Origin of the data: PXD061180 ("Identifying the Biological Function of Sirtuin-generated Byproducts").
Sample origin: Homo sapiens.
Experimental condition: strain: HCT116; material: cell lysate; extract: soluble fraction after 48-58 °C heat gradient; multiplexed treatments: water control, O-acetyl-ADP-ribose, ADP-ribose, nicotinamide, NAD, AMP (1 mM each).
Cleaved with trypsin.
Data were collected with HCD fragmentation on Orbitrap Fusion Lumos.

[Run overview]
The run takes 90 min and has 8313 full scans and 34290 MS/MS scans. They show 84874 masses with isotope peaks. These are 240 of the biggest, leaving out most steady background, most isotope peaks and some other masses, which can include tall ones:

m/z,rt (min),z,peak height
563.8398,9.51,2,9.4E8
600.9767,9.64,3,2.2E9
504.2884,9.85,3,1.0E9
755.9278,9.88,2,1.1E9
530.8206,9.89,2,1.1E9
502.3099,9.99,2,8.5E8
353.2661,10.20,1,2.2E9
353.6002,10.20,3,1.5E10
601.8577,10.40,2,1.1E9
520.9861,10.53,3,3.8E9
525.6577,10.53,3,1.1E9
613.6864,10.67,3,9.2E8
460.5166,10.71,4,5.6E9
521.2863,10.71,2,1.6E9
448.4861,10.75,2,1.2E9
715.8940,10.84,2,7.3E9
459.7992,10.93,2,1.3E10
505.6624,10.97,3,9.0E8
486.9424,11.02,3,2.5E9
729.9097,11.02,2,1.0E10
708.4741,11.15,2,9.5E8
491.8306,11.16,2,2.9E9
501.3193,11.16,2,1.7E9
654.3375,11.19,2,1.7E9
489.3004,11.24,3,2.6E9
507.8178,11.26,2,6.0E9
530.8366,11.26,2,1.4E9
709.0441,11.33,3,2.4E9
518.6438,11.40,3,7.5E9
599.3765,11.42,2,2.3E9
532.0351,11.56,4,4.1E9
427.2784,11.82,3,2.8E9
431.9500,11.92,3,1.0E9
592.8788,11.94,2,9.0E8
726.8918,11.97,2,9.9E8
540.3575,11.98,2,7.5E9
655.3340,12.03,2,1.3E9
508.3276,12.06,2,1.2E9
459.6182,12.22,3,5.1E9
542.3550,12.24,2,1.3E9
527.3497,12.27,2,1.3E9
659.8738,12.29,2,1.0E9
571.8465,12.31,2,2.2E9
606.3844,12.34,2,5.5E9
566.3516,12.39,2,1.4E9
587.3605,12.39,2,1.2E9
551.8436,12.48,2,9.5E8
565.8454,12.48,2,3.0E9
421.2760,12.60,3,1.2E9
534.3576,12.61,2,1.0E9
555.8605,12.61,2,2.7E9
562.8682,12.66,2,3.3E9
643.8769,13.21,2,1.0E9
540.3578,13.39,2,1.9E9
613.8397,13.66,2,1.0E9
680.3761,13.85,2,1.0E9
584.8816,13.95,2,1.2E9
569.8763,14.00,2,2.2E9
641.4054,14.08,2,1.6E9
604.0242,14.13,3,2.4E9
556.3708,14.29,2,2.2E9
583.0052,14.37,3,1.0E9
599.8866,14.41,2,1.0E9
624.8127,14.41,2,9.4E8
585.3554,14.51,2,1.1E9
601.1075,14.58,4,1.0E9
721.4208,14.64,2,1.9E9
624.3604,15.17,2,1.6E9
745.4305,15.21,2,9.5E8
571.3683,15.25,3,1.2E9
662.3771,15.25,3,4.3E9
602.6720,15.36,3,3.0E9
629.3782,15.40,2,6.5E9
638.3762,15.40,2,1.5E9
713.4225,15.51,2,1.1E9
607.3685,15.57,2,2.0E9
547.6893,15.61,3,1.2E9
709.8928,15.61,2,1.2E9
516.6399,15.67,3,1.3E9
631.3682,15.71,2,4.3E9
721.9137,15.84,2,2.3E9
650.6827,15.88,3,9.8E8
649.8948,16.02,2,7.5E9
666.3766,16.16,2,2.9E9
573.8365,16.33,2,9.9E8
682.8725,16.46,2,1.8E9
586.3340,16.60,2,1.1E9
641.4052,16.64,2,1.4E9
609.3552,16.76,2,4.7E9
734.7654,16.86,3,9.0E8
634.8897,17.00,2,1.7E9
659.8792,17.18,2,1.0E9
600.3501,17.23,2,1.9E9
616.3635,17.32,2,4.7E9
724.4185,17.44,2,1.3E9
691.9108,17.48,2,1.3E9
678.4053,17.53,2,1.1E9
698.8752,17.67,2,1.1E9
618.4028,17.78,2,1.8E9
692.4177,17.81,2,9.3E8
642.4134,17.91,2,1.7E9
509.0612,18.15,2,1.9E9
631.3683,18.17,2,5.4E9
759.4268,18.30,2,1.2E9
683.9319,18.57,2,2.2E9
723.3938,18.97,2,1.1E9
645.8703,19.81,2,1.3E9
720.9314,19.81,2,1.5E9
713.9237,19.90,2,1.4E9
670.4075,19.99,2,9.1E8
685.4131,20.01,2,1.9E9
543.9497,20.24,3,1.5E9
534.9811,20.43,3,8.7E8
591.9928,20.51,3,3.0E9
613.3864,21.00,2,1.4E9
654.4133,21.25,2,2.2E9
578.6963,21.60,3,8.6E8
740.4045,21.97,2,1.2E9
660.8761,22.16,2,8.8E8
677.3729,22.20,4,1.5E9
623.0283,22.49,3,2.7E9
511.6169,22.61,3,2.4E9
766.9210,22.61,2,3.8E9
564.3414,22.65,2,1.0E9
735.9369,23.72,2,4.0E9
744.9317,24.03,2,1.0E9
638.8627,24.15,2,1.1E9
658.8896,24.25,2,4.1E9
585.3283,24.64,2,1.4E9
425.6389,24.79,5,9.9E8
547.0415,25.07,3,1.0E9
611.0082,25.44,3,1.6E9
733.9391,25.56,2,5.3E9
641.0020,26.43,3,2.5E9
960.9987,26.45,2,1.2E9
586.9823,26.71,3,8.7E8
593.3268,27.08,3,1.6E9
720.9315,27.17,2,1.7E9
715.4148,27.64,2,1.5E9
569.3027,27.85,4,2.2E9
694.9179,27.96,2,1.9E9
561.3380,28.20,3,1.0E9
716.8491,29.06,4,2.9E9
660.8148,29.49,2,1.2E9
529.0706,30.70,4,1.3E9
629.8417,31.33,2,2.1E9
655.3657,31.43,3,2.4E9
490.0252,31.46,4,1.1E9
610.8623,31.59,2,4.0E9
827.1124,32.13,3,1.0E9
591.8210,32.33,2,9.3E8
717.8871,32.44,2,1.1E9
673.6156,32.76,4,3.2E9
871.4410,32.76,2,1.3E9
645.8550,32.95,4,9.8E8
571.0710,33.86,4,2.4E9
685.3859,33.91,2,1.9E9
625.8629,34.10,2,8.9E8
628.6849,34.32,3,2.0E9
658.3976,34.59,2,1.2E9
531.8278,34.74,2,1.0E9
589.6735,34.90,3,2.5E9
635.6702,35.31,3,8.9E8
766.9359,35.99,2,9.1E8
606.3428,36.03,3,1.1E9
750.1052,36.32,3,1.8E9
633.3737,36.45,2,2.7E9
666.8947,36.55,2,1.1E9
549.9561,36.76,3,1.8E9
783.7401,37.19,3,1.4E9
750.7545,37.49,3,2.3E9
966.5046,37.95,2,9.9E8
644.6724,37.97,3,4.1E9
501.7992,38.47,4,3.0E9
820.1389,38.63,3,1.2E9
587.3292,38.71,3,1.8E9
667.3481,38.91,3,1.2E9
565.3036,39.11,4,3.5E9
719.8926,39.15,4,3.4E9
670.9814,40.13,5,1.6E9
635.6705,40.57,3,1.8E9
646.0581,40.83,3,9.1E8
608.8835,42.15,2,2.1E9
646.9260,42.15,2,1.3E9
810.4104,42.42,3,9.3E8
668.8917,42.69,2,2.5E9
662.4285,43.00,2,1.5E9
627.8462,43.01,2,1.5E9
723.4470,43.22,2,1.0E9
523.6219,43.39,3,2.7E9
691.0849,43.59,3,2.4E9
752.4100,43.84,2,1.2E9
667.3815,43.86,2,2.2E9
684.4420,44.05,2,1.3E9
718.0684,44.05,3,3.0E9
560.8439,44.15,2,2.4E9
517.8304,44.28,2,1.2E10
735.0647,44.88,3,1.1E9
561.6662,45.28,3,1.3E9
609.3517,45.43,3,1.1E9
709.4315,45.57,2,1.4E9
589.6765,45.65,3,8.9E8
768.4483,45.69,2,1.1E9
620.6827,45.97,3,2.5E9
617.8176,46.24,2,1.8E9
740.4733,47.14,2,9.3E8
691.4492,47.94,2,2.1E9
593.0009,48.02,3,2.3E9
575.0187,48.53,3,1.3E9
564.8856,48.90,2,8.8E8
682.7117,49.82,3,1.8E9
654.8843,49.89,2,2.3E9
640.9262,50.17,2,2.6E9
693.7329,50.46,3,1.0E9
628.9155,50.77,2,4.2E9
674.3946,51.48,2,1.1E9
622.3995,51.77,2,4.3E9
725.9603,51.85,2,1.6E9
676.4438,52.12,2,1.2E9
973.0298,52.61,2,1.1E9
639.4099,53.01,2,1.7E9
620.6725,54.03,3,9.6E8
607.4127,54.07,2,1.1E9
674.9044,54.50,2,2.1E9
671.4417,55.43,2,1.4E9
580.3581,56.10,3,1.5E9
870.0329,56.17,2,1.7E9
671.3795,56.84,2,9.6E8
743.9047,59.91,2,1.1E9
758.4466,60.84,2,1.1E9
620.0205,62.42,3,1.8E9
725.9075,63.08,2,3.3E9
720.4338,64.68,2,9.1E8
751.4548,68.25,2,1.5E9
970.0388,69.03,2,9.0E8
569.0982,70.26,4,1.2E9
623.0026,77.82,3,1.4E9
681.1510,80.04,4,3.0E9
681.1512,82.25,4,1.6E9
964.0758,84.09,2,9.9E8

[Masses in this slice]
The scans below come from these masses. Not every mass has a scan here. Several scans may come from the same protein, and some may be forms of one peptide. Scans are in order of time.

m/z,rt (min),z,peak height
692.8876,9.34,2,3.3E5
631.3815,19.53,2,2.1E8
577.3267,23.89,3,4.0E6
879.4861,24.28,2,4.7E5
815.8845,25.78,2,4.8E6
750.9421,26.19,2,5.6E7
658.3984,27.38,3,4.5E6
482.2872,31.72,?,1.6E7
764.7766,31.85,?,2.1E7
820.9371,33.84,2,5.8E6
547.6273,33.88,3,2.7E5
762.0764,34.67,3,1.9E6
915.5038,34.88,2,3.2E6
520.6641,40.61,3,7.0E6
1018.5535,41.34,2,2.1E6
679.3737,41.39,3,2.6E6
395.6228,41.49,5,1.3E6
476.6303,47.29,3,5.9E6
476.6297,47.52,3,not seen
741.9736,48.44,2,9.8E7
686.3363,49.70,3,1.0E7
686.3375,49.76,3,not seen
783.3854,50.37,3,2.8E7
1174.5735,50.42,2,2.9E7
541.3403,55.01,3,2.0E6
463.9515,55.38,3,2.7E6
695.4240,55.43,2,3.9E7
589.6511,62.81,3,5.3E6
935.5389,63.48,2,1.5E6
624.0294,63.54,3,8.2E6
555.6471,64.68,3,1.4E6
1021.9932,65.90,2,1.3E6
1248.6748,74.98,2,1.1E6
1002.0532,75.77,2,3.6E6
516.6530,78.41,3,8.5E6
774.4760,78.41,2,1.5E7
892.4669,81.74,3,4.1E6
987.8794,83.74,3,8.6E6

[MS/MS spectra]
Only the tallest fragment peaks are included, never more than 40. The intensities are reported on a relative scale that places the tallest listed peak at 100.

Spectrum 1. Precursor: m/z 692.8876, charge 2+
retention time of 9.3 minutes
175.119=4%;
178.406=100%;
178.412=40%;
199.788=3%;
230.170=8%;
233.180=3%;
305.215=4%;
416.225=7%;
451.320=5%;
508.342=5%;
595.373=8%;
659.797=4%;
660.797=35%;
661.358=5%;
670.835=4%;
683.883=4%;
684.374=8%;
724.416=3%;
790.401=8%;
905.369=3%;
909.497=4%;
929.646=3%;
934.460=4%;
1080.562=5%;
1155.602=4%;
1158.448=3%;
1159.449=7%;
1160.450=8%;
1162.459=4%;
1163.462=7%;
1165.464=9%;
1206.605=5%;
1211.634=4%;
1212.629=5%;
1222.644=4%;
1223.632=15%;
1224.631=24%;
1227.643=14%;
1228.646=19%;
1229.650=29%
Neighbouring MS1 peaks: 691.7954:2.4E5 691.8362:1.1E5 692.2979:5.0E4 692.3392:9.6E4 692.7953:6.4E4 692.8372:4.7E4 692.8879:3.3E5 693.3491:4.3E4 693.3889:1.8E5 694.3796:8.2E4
Leading candidate: (tmtpro)-GNGQESGK(tmtpro)
Reliability: probable
From: Rab3 GTPase-activating protein catalytic subunit (RAB3GAP1, Q15042)
Assigned peaks: 451.32: y1, 508.34: y2, 595.37: y3, 724.42: y4, 909.50: y6, 661.36: b4, 790.40: b5, 934.46: b7, 683.88: precursor-H2O^2, 684.37: precursor-NH3^2, 305.22: cleaved tag

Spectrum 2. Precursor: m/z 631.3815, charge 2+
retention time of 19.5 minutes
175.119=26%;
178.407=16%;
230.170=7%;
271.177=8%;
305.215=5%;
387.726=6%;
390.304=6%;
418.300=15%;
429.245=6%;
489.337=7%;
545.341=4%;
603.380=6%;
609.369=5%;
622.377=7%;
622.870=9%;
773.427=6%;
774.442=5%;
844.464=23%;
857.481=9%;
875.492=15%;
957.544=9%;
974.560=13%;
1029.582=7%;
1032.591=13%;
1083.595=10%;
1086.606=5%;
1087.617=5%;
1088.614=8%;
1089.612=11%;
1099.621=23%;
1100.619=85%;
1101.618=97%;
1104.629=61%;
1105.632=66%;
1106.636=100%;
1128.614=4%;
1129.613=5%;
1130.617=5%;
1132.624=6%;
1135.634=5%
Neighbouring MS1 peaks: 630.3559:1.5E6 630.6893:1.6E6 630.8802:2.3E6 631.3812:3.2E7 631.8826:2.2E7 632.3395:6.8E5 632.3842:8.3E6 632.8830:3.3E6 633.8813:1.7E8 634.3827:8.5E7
Leading candidate: (tmtpro)-LANNGTVLR
Reliability: secure
From: 5'-nucleotidase domain-containing protein 1 (NT5DC1, Q5TFE4)
Assigned peaks: 175.12: y1, 545.34: y5, 773.43: y7, 844.46: y8, 418.30: b1, 489.34: b2, 603.38: b3, 774.44: b5, 875.49: b6, 974.56: b7, 271.18: y2-NH3, 857.48: b6-H2O, 390.30: a1, 622.38: precursor-H2O^2, 622.87: precursor-NH3^2, 305.22: cleaved tag

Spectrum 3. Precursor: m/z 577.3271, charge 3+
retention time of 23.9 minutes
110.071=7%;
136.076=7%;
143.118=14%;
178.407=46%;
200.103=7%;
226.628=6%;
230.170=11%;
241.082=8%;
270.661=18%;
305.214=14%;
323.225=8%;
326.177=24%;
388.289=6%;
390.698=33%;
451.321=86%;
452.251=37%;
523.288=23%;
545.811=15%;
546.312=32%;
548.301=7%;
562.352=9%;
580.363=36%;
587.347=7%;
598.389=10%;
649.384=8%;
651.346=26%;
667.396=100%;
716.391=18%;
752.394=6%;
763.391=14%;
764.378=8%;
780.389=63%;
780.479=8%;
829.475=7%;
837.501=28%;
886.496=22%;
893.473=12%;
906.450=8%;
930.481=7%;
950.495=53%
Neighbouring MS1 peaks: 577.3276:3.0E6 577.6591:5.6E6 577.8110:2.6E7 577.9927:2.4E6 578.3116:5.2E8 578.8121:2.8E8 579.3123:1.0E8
Leading candidate: (tmtpro)-ETDNAAIIM(ox)K(tmtpro)
Reliability: uncertain
From: Glia maturation factor gamma (GMFG, O60234), if the peptide is right
Assigned peaks: 451.32: y1, 764.38: b4, 906.45: b6, 305.21: cleaved tag

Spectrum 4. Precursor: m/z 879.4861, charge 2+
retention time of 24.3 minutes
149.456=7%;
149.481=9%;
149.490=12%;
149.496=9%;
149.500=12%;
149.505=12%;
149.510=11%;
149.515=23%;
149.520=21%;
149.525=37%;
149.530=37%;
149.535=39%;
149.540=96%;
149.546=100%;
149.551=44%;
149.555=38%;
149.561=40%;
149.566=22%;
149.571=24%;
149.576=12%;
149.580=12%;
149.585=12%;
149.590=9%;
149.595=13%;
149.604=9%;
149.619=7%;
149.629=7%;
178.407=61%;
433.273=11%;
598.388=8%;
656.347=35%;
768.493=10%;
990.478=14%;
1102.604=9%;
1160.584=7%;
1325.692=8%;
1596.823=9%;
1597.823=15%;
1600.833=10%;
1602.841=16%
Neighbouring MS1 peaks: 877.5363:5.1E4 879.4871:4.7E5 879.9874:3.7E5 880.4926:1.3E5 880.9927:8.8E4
Leading candidate: (tmtpro)-QGQEQDGIFK(tmtpro)
Reliability: probable
From: NBAS subunit of NRZ tethering complex (NBAS, A2RRP1)
Assigned peaks: 598.39: y2, 768.49: y4, 1325.69: y9, 433.27: b1, 990.48: b6, 1160.58: b8

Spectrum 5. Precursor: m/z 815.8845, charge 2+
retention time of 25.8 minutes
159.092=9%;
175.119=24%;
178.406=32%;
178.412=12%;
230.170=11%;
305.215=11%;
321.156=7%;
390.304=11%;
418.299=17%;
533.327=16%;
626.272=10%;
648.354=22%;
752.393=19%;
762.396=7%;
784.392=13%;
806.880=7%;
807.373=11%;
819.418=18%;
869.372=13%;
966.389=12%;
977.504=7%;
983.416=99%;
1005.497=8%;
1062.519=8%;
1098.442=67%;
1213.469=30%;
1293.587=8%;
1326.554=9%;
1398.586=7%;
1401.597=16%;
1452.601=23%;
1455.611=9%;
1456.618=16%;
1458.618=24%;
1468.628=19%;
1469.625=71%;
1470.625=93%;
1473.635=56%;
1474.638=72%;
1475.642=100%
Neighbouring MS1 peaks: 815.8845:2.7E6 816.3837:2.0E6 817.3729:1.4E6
Leading candidate: (tmtpro)-IDDNGWGC(cam)AYR
Reliability: secure
From: Ufm1-specific protease 2 (UFSP2, Q9NUQ7)
Assigned peaks: 175.12: y1, 626.27: y5, 869.37: y7, 983.42: y8, 1098.44: y9, 1213.47: y10, 418.30: b1, 533.33: b2, 648.35: b3, 762.40: b4, 819.42: b5, 1005.50: b6, 1062.52: b7, 1293.59: b9, 321.16: y2-NH3, 966.39: y8-NH3, 390.30: a1, 977.50: a6, 806.88: precursor-H2O^2, 807.37: precursor-NH3^2, 159.09: Imm-W, 305.22: cleaved tag

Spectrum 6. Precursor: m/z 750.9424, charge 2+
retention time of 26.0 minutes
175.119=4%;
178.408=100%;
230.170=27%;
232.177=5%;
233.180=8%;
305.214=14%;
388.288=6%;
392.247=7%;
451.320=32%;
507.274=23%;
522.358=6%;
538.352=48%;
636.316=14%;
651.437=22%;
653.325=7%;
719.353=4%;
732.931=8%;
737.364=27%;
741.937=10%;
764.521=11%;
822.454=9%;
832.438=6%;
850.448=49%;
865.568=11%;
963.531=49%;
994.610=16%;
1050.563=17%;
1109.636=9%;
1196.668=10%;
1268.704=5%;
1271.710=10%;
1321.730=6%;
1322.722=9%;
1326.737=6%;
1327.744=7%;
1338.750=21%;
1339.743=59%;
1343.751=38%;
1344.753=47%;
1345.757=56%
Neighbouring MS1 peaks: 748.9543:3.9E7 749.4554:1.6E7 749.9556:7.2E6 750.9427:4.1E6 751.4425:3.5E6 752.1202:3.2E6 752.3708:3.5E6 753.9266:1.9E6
Leading candidate: (tmtpro)-SDETLISK(tmtpro)
Reliability: secure
From: 5'-nucleotidase domain-containing protein 1 (NT5DC1, Q5TFE4)
Assigned peaks: 451.32: y1, 538.35: y2, 651.44: y3, 764.52: y4, 865.57: y5, 994.61: y6, 1109.64: y7, 392.25: b1, 507.27: b2, 636.32: b3, 737.36: b4, 850.45: b5, 963.53: b6, 1050.56: b7, 719.35: b4-H2O, 832.44: b5-H2O, 822.45: a5, 741.94: precursor-H2O^2, 305.21: cleaved tag

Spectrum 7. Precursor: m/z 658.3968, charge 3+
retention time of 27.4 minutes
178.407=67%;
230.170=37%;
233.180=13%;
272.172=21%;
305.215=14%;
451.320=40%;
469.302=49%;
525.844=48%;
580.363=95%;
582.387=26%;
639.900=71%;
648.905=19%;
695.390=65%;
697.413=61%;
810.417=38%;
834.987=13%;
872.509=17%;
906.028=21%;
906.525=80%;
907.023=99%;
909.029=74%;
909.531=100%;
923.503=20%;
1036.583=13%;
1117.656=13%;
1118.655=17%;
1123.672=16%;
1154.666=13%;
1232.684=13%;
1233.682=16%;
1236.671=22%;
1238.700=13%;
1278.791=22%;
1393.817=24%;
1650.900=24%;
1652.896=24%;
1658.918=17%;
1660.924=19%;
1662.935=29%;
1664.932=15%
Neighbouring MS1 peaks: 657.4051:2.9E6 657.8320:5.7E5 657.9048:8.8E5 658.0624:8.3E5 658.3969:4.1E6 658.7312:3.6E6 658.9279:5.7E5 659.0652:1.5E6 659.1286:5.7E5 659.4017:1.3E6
Leading candidate: (tmtpro)-K(tmtpro)ALEIDDEK(tmtpro)
Reliability: outside chance
Lower-ranked matches: (tmtpro)-K(tmtpro)ALEDIDEK(tmtpro) (outside chance)
Assigned peaks (top candidate): 451.32: y1, 580.36: y2, 695.39: y3, 810.42: y4, 923.50: y5, 1236.67: y8, 525.84: b4^2, 582.39: b5^2, 1278.79: b6, 639.90: b6^2, 1393.82: b7, 697.41: b7^2, 305.22: cleaved tag

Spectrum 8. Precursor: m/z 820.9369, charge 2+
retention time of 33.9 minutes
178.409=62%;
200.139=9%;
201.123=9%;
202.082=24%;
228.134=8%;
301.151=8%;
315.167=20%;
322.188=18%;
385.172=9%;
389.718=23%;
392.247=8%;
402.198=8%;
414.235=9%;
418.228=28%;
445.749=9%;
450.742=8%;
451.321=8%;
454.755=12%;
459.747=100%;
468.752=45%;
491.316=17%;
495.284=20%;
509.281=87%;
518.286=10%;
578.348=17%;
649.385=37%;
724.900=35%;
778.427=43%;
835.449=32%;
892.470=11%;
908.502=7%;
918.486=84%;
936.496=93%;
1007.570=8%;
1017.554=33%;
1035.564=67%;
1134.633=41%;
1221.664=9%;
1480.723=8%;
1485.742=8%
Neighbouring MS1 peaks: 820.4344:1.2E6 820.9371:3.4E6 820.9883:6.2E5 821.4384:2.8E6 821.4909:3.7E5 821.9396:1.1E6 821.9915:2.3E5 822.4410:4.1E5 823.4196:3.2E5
Leading candidate: (tmtpro)-SVSAEGTVVSNLSS
Reliability: secure
From: Intraflagellar transport protein 25 homolog (IFT25, Q9Y547)
Assigned peaks: 392.25: b1, 491.32: b2, 578.35: b3, 649.39: b4, 778.43: b5, 835.45: b6, 936.50: b7, 1035.56: b8, 1134.63: b9, 1221.66: b10, 402.20: y4-H2O, 918.49: b7-H2O, 1017.55: b8-H2O, 908.50: a7, 1007.57: a8, 200.14: NL-CO internal, 201.12: TV internal, 202.08: SN internal, 228.13: NL internal, 301.15: VSN internal, 315.17: SNL internal, 414.24: VSNL internal

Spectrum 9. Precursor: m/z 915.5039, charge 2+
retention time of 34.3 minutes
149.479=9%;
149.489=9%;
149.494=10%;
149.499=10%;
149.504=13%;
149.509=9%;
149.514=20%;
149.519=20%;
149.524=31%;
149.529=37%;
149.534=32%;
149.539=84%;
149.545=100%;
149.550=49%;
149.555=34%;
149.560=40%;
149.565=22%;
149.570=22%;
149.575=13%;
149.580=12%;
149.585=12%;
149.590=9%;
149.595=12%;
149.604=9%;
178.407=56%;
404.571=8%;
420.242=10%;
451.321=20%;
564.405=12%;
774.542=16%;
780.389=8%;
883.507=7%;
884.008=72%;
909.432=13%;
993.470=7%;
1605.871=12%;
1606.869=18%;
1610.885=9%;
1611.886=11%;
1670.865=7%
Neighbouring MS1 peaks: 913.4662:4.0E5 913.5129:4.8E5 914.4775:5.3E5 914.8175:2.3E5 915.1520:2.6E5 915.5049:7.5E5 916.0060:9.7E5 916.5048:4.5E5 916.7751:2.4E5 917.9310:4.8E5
Leading candidate: (tmtpro)-DC(cam)TVEM(ox)PILK(tmtpro)
Reliability: probable
From: C-terminal-binding protein 1 (CTBP1, Q13363) (or a close relative)
Assigned peaks: 451.32: y1, 564.41: y2, 774.54: y4, 420.24: b1, 780.39: b4, 909.43: b5, 883.51: precursor-CH4SO^2

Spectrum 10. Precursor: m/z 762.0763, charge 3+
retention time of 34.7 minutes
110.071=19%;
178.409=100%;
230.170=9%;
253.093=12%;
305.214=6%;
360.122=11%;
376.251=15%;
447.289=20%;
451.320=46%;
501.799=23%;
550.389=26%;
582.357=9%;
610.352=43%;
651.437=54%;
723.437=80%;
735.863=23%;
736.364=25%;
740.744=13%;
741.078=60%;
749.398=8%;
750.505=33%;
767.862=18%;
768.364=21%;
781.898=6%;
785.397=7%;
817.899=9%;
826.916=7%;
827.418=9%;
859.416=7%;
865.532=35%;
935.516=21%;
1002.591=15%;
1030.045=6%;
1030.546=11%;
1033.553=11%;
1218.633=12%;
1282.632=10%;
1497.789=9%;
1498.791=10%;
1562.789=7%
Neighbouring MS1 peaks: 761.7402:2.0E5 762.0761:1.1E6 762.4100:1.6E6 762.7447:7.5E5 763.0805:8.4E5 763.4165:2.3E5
Leading candidate: (tmtpro)-AAYLPDM(ox)AEHDVTVK(tmtpro)
Reliability: secure
From: Xaa-Arg dipeptidase (PM20D2, Q8IYS1)
Assigned peaks: 451.32: y1, 550.39: y2, 651.44: y3, 750.51: y4, 865.53: y5, 1002.59: y6, 501.80: y6^2, 376.25: b1, 447.29: b2, 610.35: b3, 723.44: b4, 935.52: b6, 1282.63: b9, 767.86: b11^2, 1497.79: y11-CH4SO, 1218.63: b9-CH4SO, 582.36: a3, 740.74: precursor-CH4SO^3, 253.09: HD internal, 360.12: PDM(ox) internal, 110.07: Imm-H, 305.21: cleaved tag, 768.36: b11^2 M+1, 1498.79: y11-CH4SO M+1

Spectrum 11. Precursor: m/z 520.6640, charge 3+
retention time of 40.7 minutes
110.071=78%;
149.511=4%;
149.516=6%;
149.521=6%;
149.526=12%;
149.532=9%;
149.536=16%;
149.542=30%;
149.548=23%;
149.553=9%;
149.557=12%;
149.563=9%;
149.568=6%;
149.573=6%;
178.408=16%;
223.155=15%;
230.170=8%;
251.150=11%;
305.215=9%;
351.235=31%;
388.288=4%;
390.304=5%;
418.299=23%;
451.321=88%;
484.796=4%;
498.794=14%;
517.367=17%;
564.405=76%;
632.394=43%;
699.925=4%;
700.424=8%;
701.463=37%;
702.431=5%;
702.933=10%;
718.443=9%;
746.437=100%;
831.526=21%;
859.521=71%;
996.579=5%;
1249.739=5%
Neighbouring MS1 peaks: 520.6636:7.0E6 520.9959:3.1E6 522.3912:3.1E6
Leading candidate: (tmtpro)-LVDNIHIK(tmtpro)
Reliability: secure
From: Ubiquitin carboxyl-terminal hydrolase 34 (USP34, Q70CQ2)
Assigned peaks: 451.32: y1, 564.41: y2, 701.46: y3, 351.24: y3^2, 418.30: b1, 517.37: b2, 632.39: b3, 746.44: b4, 859.52: b5, 996.58: b6, 498.79: b6^2, 390.30: a1, 718.44: a4, 831.53: a5, 223.16: IH-CO internal, 251.15: IH internal, 110.07: Imm-H, 305.22: cleaved tag

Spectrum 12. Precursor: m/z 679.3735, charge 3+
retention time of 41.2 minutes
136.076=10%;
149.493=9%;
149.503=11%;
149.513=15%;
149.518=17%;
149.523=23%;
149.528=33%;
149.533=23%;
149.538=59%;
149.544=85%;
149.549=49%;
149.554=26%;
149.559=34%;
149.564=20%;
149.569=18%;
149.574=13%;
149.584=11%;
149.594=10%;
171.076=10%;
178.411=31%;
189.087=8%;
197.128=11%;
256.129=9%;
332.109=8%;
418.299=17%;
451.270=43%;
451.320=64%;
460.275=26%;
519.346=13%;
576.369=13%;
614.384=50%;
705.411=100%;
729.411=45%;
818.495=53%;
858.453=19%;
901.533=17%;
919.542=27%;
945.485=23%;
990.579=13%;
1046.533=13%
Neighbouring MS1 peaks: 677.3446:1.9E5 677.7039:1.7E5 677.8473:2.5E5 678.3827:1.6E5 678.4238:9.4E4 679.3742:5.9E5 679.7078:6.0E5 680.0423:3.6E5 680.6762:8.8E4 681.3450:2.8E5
Leading candidate: (tmtpro)-LTGELTATSEDYK(tmtpro)
Reliability: secure
From: Biogenesis of lysosome-related organelles complex 1 subunit 2 (BLOC1S2, Q6QNY1)
Assigned peaks: 451.32: y1, 614.38: y2, 729.41: y3, 858.45: y4, 945.49: y5, 1046.53: y6, 418.30: b1, 519.35: b2, 576.37: b3, 705.41: b4, 818.50: b5, 919.54: b6, 990.58: b7, 901.53: b6-H2O, 171.08: TS-H2O internal, 189.09: TS internal, 332.11: SED internal, 136.08: Imm-Y

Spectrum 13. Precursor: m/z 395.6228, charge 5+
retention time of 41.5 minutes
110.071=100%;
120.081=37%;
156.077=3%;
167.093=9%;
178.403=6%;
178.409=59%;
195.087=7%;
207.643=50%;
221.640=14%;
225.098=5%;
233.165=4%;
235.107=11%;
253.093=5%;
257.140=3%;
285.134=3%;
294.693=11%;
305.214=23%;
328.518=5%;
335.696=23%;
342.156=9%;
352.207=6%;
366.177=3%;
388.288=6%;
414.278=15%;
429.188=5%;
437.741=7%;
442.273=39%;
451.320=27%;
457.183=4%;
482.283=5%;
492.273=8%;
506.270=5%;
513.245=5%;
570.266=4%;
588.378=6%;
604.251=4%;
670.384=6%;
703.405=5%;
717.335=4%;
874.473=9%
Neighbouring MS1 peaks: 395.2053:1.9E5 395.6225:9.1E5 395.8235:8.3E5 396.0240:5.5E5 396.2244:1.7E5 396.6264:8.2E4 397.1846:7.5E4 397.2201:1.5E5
Leading candidate: (tmtpro)-HIDFGHFLDHK(tmtpro)
Reliability: secure
From: Phosphatidylinositol 4,5-bisphosphate 3-kinase catalytic subunit alpha isoform (PIK3CA, P42336)
Assigned peaks: 451.32: y1, 588.38: y2, 294.69: y2^2, 703.41: y3, 352.21: y3^2, 482.28: y5^2, 442.27: b1, 221.64: b1^2, 670.38: b3, 335.70: b3^2, 874.47: b5, 437.74: b5^2, 506.27: b6^2, 414.28: a1, 167.09: GH-CO internal, 195.09: GH internal, 225.10: DH-CO internal, 253.09: DH internal, 257.14: HF-CO internal, 285.13: HF internal, 342.16: FGH internal, 366.18: LDH internal, 457.18: DFGH internal, 513.25: HFLD internal, 110.07: Imm-H, 120.08: Imm-F, 305.21: cleaved tag

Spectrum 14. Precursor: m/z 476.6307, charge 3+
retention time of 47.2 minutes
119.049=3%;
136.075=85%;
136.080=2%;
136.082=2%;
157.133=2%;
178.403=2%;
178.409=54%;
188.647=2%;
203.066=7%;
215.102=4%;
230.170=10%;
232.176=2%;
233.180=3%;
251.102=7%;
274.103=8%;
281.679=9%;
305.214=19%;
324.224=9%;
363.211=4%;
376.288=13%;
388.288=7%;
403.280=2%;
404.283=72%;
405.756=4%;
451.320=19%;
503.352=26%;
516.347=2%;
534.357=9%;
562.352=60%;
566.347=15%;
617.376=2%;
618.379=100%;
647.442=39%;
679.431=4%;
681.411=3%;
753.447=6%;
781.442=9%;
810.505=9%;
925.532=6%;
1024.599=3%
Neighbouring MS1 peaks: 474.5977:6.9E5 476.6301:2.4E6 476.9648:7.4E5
Leading candidate: (tmtpro)-VVDYLT(-h2o)K(tmtpro)
Reliability: probable
From: 5'-nucleotidase domain-containing protein 1 (NT5DC1, Q5TFE4)
Assigned peaks: 451.32: y1, 534.36: y2, 647.44: y3, 324.22: y3^2, 810.51: y4, 405.76: y4^2, 925.53: y5, 1024.60: y6, 404.28: b1, 503.35: b2, 618.38: b3, 781.44: b4, 516.35: y2-H2O, 376.29: a1, 753.45: a4, 215.10: VD internal, 136.08: Imm-Y, 305.21: cleaved tag

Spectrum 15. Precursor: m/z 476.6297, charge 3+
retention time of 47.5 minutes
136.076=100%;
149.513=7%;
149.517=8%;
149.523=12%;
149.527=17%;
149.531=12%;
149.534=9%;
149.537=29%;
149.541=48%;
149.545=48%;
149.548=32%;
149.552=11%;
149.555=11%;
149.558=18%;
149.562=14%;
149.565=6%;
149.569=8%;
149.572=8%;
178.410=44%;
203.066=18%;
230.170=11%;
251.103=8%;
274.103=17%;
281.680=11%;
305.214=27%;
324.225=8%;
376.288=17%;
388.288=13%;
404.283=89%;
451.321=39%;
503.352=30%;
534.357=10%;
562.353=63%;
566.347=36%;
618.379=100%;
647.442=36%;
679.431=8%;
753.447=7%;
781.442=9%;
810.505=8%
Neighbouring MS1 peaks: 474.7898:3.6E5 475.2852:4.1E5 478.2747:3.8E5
The same precursor as scan 14 and at about the same time. The peaks in common include that scan's b2, b3, b4, y1, y2, y3, y3^2 and y4.
Leading candidate: (tmtpro)-VVDYLT(-h2o)K(tmtpro)
Reliability: probable
From: 5'-nucleotidase domain-containing protein 1 (NT5DC1, Q5TFE4)
Assigned peaks: 451.32: y1, 534.36: y2, 647.44: y3, 324.23: y3^2, 810.51: y4, 404.28: b1, 503.35: b2, 618.38: b3, 781.44: b4, 376.29: a1, 753.45: a4, 136.08: Imm-Y, 305.21: cleaved tag

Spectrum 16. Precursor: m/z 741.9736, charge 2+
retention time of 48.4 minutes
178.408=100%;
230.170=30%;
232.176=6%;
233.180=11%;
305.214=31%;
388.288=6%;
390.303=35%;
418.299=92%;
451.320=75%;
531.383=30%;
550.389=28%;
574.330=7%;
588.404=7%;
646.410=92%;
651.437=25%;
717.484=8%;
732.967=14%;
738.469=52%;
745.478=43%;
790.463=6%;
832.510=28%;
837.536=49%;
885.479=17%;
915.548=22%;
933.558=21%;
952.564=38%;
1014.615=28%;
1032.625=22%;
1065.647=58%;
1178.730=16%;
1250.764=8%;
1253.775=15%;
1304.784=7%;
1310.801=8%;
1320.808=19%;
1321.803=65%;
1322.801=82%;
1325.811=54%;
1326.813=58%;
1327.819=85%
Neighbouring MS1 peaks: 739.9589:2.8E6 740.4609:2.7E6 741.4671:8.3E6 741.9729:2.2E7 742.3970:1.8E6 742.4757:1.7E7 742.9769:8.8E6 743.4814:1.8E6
Leading candidate: (tmtpro)-IIDVSTVK(tmtpro)
Reliability: secure
From: Oligoribonuclease, mitochondrial (REXO2, Q9Y3B8)
Assigned peaks: 451.32: y1, 550.39: y2, 651.44: y3, 738.47: y4, 837.54: y5, 952.56: y6, 1065.65: y7, 418.30: b1, 531.38: b2, 646.41: b3, 745.48: b4, 832.51: b5, 933.56: b6, 1032.63: b7, 915.55: b6-H2O, 1014.62: b7-H2O, 390.30: a1, 717.48: a4, 732.97: precursor-H2O^2, 305.21: cleaved tag

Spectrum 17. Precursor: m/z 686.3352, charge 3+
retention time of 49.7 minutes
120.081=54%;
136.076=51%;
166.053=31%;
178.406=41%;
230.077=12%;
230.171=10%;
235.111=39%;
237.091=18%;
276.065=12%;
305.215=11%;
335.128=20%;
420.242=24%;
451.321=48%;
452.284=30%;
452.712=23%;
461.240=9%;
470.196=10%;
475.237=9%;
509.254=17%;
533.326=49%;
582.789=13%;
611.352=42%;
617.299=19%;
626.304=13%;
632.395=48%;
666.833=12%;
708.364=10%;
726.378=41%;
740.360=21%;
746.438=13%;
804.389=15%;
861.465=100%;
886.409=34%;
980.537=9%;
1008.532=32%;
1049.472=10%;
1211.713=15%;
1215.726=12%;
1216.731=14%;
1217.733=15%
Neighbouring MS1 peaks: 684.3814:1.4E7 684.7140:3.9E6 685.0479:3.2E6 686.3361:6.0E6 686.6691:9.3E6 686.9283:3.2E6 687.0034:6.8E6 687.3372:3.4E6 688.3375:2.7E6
Leading candidate: (tmtpro)-DLVNDFYC(cam)DC(cam)K(tmtpro)
Reliability: secure
From: Protein jagged-1 (JAG1, P78504)
Assigned peaks: 451.32: y1, 611.35: y2, 726.38: y3, 886.41: y4, 1049.47: y5, 420.24: b1, 533.33: b2, 632.40: b3, 746.44: b4, 861.47: b5, 1008.53: b6, 708.36: y3-H2O, 980.54: a6, 230.08: ND internal, 276.07: C(cam)D internal, 120.08: Imm-F, 136.08: Imm-Y, 305.22: cleaved tag

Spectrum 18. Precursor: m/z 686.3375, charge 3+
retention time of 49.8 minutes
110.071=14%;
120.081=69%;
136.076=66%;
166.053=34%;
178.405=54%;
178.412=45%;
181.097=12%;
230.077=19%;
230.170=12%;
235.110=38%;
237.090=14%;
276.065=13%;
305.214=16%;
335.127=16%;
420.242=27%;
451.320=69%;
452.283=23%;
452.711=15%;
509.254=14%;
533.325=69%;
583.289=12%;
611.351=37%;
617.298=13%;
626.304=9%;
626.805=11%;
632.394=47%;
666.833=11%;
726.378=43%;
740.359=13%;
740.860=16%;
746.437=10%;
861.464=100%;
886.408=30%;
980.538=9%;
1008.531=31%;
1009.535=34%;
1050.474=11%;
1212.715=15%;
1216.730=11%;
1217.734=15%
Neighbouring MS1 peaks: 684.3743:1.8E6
The same precursor as scan 17 and at about the same time. Recurring here: scan 17's b3, b4, b5, b6, y1, y2, y3 and y4.
Leading candidate: (tmtpro)-DLVNDFYC(cam)DC(cam)K(tmtpro)
Reliability: secure
From: Protein jagged-1 (JAG1, P78504)
Assigned peaks: 451.32: y1, 611.35: y2, 726.38: y3, 886.41: y4, 420.24: b1, 533.33: b2, 632.39: b3, 746.44: b4, 861.46: b5, 1008.53: b6, 980.54: a6, 230.08: ND internal, 276.07: C(cam)D internal, 120.08: Imm-F, 136.08: Imm-Y, 305.21: cleaved tag, 1009.54: b6 M+1

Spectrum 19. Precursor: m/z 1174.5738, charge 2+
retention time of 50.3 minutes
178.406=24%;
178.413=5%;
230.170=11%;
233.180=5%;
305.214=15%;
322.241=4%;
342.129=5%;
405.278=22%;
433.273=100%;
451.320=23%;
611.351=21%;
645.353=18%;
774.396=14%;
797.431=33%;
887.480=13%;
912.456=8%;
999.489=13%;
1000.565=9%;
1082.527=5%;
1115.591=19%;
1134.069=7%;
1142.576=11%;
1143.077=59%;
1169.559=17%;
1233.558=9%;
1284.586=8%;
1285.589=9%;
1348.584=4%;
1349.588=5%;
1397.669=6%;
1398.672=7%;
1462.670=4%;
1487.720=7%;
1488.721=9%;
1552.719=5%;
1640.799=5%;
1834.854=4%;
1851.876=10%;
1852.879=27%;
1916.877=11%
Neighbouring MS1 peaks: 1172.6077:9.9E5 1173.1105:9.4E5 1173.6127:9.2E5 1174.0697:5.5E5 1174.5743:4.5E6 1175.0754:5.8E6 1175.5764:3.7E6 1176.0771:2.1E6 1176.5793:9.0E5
Leading candidate: (tmtpro)-QPDELLDSM(ox)SDWC(cam)K(tmtpro)
Reliability: secure
From: Oligoribonuclease, mitochondrial (REXO2, Q9Y3B8)
Assigned peaks: 451.32: y1, 611.35: y2, 797.43: y3, 912.46: y4, 999.49: y5, 1233.56: y7, 1348.58: y8, 433.27: b1, 645.35: b3, 774.40: b4, 887.48: b5, 1000.57: b6, 1115.59: b7, 1082.53: y6-CH4SO, 1169.56: y7-CH4SO, 1284.59: y8-CH4SO, 1397.67: y9-CH4SO, 1851.88: y13-CH4SO, 1487.72: b11-CH4SO, 405.28: a1, 1142.58: precursor-CH4SO^2, 342.13: PDE internal, 305.21: cleaved tag, 1285.59: y8-CH4SO M+1, 1349.59: y8 M+1, 1398.67: y9-CH4SO M+1, 1488.72: b11-CH4SO M+1

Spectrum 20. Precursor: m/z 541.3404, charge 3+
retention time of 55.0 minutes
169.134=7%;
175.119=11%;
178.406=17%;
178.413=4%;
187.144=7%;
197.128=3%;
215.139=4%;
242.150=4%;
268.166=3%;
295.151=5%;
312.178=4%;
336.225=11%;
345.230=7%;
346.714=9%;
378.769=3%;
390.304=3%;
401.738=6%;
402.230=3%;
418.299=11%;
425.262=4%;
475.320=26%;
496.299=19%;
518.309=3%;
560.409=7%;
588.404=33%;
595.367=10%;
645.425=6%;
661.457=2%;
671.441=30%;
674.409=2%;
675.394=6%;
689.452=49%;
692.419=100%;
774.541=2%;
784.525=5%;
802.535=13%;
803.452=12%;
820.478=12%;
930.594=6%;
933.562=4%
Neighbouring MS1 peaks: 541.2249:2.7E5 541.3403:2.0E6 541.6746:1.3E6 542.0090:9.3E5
Leading candidate: (tmtpro)-IGITLQPVALHR
Reliability: secure
From: YEATS domain-containing protein 2 (YEATS2, Q9ULM3)
Assigned peaks: 175.12: y1, 312.18: y2, 425.26: y3, 496.30: y4, 595.37: y5, 692.42: y6, 346.71: y6^2, 820.48: y7, 933.56: y8, 418.30: b1, 475.32: b2, 588.40: b3, 689.45: b4, 802.54: b5, 930.59: b6, 295.15: y2-NH3, 675.39: y6-NH3, 803.45: y7-NH3, 402.23: y7-NH3^2, 671.44: b4-H2O, 784.53: b5-H2O, 390.30: a1, 560.41: a3, 661.46: a4, 774.54: a5, 169.13: PV-CO internal, 187.14: IT-CO internal, 197.13: PV internal, 215.14: IT internal, 242.15: LQ internal, 268.17: PVA internal, 518.31: PVALH internal

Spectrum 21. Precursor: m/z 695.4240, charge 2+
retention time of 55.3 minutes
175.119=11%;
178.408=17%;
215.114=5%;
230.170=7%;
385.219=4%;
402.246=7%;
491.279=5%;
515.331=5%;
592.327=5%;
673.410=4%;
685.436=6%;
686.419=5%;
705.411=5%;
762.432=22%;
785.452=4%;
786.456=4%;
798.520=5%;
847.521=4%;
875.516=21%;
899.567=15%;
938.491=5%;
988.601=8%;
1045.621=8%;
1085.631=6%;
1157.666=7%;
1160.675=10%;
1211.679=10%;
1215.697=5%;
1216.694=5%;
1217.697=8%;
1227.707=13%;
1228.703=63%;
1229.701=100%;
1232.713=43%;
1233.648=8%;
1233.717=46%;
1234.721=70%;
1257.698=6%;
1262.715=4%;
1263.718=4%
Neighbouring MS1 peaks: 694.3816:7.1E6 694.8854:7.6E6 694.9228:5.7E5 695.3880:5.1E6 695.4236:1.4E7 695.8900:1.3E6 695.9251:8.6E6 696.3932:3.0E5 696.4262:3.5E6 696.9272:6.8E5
Leading candidate: (tmtpro)-GETLGIIGLGR
Reliability: secure
From: C-terminal-binding protein 1 (CTBP1, Q13363)
Assigned peaks: 175.12: y1, 402.25: y4, 515.33: y5, 685.44: y7, 798.52: y8, 899.57: y9, 491.28: b2, 592.33: b3, 705.41: b4, 762.43: b5, 875.52: b6, 988.60: b7, 1045.62: b8, 215.11: y2-NH3, 385.22: y4-NH3, 847.52: a6, 686.42: precursor-H2O^2

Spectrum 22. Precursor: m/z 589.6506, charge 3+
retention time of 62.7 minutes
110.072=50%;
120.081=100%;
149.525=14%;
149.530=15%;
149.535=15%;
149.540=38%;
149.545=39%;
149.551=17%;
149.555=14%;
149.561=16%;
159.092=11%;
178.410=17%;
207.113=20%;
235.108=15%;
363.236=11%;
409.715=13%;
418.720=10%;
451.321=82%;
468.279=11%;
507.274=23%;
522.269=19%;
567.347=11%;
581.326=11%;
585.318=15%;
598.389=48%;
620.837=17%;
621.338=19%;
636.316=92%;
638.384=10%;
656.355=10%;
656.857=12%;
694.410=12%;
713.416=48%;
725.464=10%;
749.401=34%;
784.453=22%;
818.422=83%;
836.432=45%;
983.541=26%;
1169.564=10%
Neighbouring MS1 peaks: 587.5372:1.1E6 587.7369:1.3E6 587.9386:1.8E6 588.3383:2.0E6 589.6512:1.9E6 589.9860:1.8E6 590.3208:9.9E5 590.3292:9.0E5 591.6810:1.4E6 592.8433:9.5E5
Leading candidate: (tmtpro)-SDEISFADFK(tmtpro)
Reliability: probable
From: Rab3 GTPase-activating protein catalytic subunit (RAB3GAP1, Q15042)
Assigned peaks: 451.32: y1, 598.39: y2, 713.42: y3, 784.45: y4, 507.27: b2, 636.32: b3, 749.40: b4, 836.43: b5, 1169.56: b8, 818.42: b5-H2O, 207.11: SF-CO internal, 235.11: SF internal, 120.08: Imm-F

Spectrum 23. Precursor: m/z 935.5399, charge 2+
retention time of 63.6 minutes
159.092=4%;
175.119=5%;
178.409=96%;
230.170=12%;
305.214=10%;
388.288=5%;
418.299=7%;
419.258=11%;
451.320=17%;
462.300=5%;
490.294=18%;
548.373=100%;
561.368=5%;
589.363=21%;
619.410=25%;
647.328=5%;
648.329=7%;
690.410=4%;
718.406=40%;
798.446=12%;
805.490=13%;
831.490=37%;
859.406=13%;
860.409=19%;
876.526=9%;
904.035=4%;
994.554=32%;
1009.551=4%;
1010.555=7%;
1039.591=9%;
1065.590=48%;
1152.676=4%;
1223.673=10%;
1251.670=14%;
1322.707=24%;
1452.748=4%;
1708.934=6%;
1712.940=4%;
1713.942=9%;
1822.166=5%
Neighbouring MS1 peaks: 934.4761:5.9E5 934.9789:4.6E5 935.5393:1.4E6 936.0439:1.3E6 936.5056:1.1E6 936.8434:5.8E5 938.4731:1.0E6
Leading candidate: (tmtpro)-NAVEIYAWAPK(tmtpro)
Reliability: secure
From: TRAF2 and NCK-interacting protein kinase (TNIK, Q9UKE5)
Assigned peaks: 451.32: y1, 548.37: y2, 619.41: y3, 805.49: y4, 876.53: y5, 1039.59: y6, 1152.68: y7, 419.26: b1, 490.29: b2, 589.36: b3, 718.41: b4, 831.49: b5, 994.55: b6, 1065.59: b7, 1251.67: b8, 1322.71: b9, 462.30: a2, 561.37: a3, 690.41: a4, 1223.67: a8, 159.09: Imm-W, 305.21: cleaved tag

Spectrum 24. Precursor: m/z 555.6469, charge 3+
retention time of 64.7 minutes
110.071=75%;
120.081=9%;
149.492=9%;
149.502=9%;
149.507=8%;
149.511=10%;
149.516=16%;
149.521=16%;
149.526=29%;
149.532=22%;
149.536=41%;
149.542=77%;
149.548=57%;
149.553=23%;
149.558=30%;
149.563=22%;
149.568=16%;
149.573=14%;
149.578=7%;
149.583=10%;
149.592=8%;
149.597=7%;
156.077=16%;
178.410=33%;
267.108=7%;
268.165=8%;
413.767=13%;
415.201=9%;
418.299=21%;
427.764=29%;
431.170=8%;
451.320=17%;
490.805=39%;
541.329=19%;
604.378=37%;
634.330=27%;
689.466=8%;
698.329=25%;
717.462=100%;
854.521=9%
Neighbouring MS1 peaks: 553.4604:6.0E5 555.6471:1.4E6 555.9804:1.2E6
Leading candidate: (tmtpro)-IWLHIPAVM(ox)QH
Reliability: secure
From: Ubiquitin carboxyl-terminal hydrolase 34 (USP34, Q70CQ2)
Assigned peaks: 156.08: y1, 431.17: y3, 698.33: y6, 418.30: b1, 604.38: b2, 717.46: b3, 854.52: b4, 427.76: b4^2, 267.11: y2-NH3, 634.33: y6-CH4SO, 689.47: a3, 268.17: PAV internal, 415.20: PAVM(ox) internal, 110.07: Imm-H

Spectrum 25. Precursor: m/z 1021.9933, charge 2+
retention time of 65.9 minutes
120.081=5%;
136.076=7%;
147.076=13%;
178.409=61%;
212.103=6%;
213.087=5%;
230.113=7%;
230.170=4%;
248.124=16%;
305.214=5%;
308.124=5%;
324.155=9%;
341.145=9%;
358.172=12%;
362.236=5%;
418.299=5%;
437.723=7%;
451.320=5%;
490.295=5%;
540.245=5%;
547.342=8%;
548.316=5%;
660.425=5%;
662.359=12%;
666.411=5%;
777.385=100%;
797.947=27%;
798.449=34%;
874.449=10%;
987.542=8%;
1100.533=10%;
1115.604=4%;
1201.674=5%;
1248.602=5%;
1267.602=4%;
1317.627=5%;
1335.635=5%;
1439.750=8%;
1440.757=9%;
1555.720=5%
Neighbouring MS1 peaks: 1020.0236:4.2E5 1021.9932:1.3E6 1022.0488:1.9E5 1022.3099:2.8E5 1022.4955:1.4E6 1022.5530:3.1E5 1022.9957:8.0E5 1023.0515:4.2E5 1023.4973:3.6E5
Leading candidate: none found

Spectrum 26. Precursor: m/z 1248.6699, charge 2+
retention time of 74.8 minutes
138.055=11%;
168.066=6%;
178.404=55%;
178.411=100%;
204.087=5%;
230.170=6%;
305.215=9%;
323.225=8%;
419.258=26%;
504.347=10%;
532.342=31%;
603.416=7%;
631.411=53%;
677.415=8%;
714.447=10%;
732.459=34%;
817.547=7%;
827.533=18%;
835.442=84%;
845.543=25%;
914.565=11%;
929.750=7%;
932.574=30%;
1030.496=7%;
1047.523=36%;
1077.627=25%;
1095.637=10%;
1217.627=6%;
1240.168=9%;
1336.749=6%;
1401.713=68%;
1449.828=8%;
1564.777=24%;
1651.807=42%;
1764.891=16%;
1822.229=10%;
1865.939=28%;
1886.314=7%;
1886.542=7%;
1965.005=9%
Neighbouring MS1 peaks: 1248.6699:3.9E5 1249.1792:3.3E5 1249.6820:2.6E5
Leading candidate: (tmtpro)-NLVTISYPSGIPDGQLQAYR
Reliability: secure
From: Ufm1-specific protease 2 (UFSP2, Q9NUQ7)
Assigned peaks: 835.44: y7, 1047.52: y9, 1217.63: y11, 1401.71: y13, 1564.78: y14, 1651.81: y15, 1764.89: y16, 1865.94: y17, 1965.01: y18, 419.26: b1, 532.34: b2, 631.41: b3, 732.46: b4, 845.54: b5, 932.57: b6, 1095.64: b7, 1336.75: b10, 1449.83: b11, 1030.50: y9-NH3, 714.45: b4-H2O, 827.53: b5-H2O, 914.57: b6-H2O, 1077.63: b7-H2O, 504.35: a2, 603.42: a3, 817.55: a5, 1240.17: precursor-NH3^2, 305.22: cleaved tag

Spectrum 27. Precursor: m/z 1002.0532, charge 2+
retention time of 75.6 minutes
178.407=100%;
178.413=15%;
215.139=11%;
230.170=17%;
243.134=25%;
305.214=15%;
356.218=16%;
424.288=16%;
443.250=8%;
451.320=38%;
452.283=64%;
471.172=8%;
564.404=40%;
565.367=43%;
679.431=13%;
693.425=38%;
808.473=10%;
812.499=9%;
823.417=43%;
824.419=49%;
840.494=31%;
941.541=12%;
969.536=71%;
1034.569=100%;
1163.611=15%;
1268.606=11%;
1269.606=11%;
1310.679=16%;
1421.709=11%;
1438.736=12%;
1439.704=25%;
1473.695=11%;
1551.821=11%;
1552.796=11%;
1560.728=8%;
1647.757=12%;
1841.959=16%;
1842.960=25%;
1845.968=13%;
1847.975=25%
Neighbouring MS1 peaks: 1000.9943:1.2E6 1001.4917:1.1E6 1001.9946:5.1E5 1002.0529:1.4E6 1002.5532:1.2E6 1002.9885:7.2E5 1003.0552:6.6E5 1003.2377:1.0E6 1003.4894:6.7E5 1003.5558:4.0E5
Leading candidate: (tmtpro)-FIQFEPEEDIK(tmtpro)
Reliability: secure
From: Ufm1-specific protease 2 (UFSP2, Q9NUQ7)
Assigned peaks: 451.32: y1, 564.40: y2, 679.43: y3, 808.47: y4, 1034.57: y6, 1163.61: y7, 1310.68: y8, 1438.74: y9, 1551.82: y10, 452.28: b1, 565.37: b2, 693.43: b3, 840.49: b4, 969.54: b5, 1439.70: b9, 1552.80: b10, 424.29: a1, 812.50: a4, 941.54: a5, 471.17: PEED internal, 305.21: cleaved tag

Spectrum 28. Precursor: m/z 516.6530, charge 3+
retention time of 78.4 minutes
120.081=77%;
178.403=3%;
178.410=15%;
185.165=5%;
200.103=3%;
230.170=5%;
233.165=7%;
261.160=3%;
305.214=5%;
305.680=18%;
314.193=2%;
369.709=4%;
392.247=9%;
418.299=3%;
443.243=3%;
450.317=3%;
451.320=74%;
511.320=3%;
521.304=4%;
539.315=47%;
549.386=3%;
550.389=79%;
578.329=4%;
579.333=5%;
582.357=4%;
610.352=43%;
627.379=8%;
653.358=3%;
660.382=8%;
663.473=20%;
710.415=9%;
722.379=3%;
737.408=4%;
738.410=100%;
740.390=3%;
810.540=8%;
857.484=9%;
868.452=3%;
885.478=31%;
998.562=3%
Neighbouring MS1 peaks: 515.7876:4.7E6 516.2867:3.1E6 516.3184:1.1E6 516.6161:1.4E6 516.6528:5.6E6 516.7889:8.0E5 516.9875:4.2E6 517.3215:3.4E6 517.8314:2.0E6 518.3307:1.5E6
Leading candidate: (tmtpro)-SFAQFLVK(tmtpro)
Reliability: secure
From: 5'-nucleotidase domain-containing protein 1 (NT5DC1, Q5TFE4)
Assigned peaks: 451.32: y1, 550.39: y2, 663.47: y3, 810.54: y4, 392.25: b1, 539.32: b2, 610.35: b3, 738.41: b4, 885.48: b5, 998.56: b6, 521.30: b2-H2O, 868.45: b5-NH3, 511.32: a2, 582.36: a3, 710.42: a4, 857.48: a5, 200.10: AQ internal, 233.17: FL-CO internal, 261.16: FL internal, 120.08: Imm-F, 305.21: cleaved tag

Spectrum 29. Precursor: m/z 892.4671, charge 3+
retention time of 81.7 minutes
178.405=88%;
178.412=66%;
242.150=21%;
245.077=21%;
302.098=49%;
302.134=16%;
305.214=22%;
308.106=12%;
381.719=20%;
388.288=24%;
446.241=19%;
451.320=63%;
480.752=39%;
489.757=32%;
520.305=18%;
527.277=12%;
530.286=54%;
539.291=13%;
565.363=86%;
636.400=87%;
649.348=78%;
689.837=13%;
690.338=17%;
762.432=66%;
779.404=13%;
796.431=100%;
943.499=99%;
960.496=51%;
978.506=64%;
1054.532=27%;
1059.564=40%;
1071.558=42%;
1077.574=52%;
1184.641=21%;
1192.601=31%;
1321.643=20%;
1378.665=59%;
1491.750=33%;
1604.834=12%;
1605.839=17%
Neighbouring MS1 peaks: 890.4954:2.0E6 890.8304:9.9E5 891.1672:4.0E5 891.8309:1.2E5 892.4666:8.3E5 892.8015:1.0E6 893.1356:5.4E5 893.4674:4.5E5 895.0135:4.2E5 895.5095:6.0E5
Leading candidate: (tmtpro)-SQELESVDEGLLQFC(cam)ANK(tmtpro)
Reliability: secure
From: Rab3 GTPase-activating protein non-catalytic subunit (RAB3GAP2, Q9H2M9)
Assigned peaks: 451.32: y1, 565.36: y2, 636.40: y3, 796.43: y4, 943.50: y5, 1071.56: y6, 1184.64: y7, 520.31: b2, 649.35: b3, 762.43: b4, 978.51: b6, 1077.57: b7, 1192.60: b8, 1321.64: b9, 1378.67: b10, 1491.75: b11, 1604.83: b12, 779.40: y4-NH3, 1054.53: y6-NH3, 960.50: b6-H2O, 1059.56: b7-H2O, 242.15: LQ internal, 245.08: DE internal, 302.10: DEG internal, 302.13: SVD internal, 308.11: FC(cam) internal, 305.21: cleaved tag, 1605.84: b12 M+1

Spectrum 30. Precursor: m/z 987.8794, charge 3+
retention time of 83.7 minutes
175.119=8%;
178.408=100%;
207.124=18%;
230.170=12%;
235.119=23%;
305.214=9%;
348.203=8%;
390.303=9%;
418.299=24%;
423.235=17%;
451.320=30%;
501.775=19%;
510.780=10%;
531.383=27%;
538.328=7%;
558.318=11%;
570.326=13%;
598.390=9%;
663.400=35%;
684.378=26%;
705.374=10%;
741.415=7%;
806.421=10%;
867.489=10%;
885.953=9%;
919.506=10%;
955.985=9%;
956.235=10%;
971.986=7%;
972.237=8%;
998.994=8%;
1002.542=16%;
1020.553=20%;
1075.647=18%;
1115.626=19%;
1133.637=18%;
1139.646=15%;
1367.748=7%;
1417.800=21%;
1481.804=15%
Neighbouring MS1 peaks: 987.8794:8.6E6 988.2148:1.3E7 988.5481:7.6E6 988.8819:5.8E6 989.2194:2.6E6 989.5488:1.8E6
Leading candidate: (tmtpro)-GDEVTITLPHIPGSTPPM(ox)TVFK(tmtpro)
Reliability: probable
From: ELL-associated factor 1 (EAF1, Q96JC9)
Assigned peaks: 451.32: y1, 598.39: y2, 1139.65: y7, 570.33: y7^2, 1481.80: y11, 705.37: b4, 806.42: b5, 919.51: b6, 1020.55: b7, 1133.64: b8, 1367.75: b10, 684.38: b10^2, 1075.65: y7-CH4SO, 538.33: y7-CH4SO^2, 1417.80: y11-CH4SO, 1002.54: b7-H2O, 1115.63: b8-H2O, 348.20: LPH internal, 305.21: cleaved tag

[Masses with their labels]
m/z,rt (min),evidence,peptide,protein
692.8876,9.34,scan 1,(tmtpro)-GNGQESGK(tmtpro),RAB3GAP1
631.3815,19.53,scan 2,(tmtpro)-LANNGTVLR,NT5DC1
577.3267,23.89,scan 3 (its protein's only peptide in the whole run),(tmtpro)-ETDNAAIIM(ox)K(tmtpro) (uncertain),"GMFG, if the peptide is right (rests on one peptide)"
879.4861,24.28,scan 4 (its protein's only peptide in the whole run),(tmtpro)-QGQEQDGIFK(tmtpro),NBAS (rests on one peptide)
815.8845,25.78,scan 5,(tmtpro)-IDDNGWGC(cam)AYR,UFSP2
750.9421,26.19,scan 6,(tmtpro)-SDETLISK(tmtpro),NT5DC1
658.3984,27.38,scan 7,(tmtpro)-K(tmtpro)ALEIDDEK(tmtpro) (only a guess),-
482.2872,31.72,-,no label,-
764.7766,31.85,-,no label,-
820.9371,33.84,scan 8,(tmtpro)-SVSAEGTVVSNLSS,IFT25
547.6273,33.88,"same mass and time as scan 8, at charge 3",(tmtpro)-SVSAEGTVVSNLSS,IFT25
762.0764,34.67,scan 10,(tmtpro)-AAYLPDM(ox)AEHDVTVK(tmtpro),PM20D2
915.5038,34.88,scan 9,(tmtpro)-DC(cam)TVEM(ox)PILK(tmtpro),CTBP1 (or a close relative)
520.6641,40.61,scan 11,(tmtpro)-LVDNIHIK(tmtpro),USP34
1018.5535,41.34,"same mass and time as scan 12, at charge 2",(tmtpro)-LTGELTATSEDYK(tmtpro),BLOC1S2
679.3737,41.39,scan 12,(tmtpro)-LTGELTATSEDYK(tmtpro),BLOC1S2
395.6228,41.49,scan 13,(tmtpro)-HIDFGHFLDHK(tmtpro),PIK3CA
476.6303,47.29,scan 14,(tmtpro)-VVDYLT(-h2o)K(tmtpro),NT5DC1
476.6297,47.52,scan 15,(tmtpro)-VVDYLT(-h2o)K(tmtpro),NT5DC1
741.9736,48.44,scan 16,(tmtpro)-IIDVSTVK(tmtpro),REXO2
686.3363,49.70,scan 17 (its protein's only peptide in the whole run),(tmtpro)-DLVNDFYC(cam)DC(cam)K(tmtpro),JAG1 (rests on one peptide)
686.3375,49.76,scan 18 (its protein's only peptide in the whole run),(tmtpro)-DLVNDFYC(cam)DC(cam)K(tmtpro),JAG1 (rests on one peptide)
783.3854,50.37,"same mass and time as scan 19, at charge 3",(tmtpro)-QPDELLDSM(ox)SDWC(cam)K(tmtpro),REXO2
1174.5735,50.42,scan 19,(tmtpro)-QPDELLDSM(ox)SDWC(cam)K(tmtpro),REXO2
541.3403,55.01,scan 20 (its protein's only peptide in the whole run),(tmtpro)-IGITLQPVALHR,YEATS2 (rests on one peptide)
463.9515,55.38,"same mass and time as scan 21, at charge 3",(tmtpro)-GETLGIIGLGR,CTBP1
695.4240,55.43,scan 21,(tmtpro)-GETLGIIGLGR,CTBP1
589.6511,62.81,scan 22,(tmtpro)-SDEISFADFK(tmtpro),RAB3GAP1
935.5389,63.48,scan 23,(tmtpro)-NAVEIYAWAPK(tmtpro),TNIK
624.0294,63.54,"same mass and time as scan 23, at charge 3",(tmtpro)-NAVEIYAWAPK(tmtpro),TNIK
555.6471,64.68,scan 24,(tmtpro)-IWLHIPAVM(ox)QH,USP34
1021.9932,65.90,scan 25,no label,-
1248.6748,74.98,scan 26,(tmtpro)-NLVTISYPSGIPDGQLQAYR,UFSP2
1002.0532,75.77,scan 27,(tmtpro)-FIQFEPEEDIK(tmtpro),UFSP2
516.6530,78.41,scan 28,(tmtpro)-SFAQFLVK(tmtpro),NT5DC1
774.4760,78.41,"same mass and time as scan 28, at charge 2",(tmtpro)-SFAQFLVK(tmtpro),NT5DC1
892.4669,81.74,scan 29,(tmtpro)-SQELESVDEGLLQFC(cam)ANK(tmtpro),RAB3GAP2
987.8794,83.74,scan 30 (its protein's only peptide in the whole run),(tmtpro)-GDEVTITLPHIPGSTPPM(ox)TVFK(tmtpro),EAF1 (rests on one peptide)

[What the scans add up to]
- Scans 1 and 22: 2 peptides of Rab3 GTPase-activating protein catalytic subunit (RAB3GAP1, Q15042). These scans cover residues 62-71 and 597-604 of its 981 residues.
- Scans 2, 6, 14, 15 and 28: 4 peptides of 5'-nucleotidase domain-containing protein 1 (NT5DC1, Q5TFE4). These scans cover residues 36-43, 78-86, 142-148 and 448-455 of its 455 residues.
- Scans 5, 26 and 27: 3 peptides of Ufm1-specific protease 2 (UFSP2, Q9NUQ7). These scans cover residues 87-97, 208-227 and 295-305 of its 469 residues.
- Scans 9 and 21: 2 peptides of C-terminal-binding protein 1 (CTBP1, Q13363). These scans cover residues 37-46 and 174-184 of its 440 residues. 1 of the peptides could also come from a close relative.
- Scans 11 and 24: 2 peptides of Ubiquitin carboxyl-terminal hydrolase 34 (USP34, Q70CQ2). These scans cover residues 254-264 and 1741-1748 of its 3546 residues.
- Scans 16 and 19: 2 peptides of Oligoribonuclease, mitochondrial (REXO2, Q9Y3B8). These scans cover residues 85-98 and 166-173 of its 237 residues.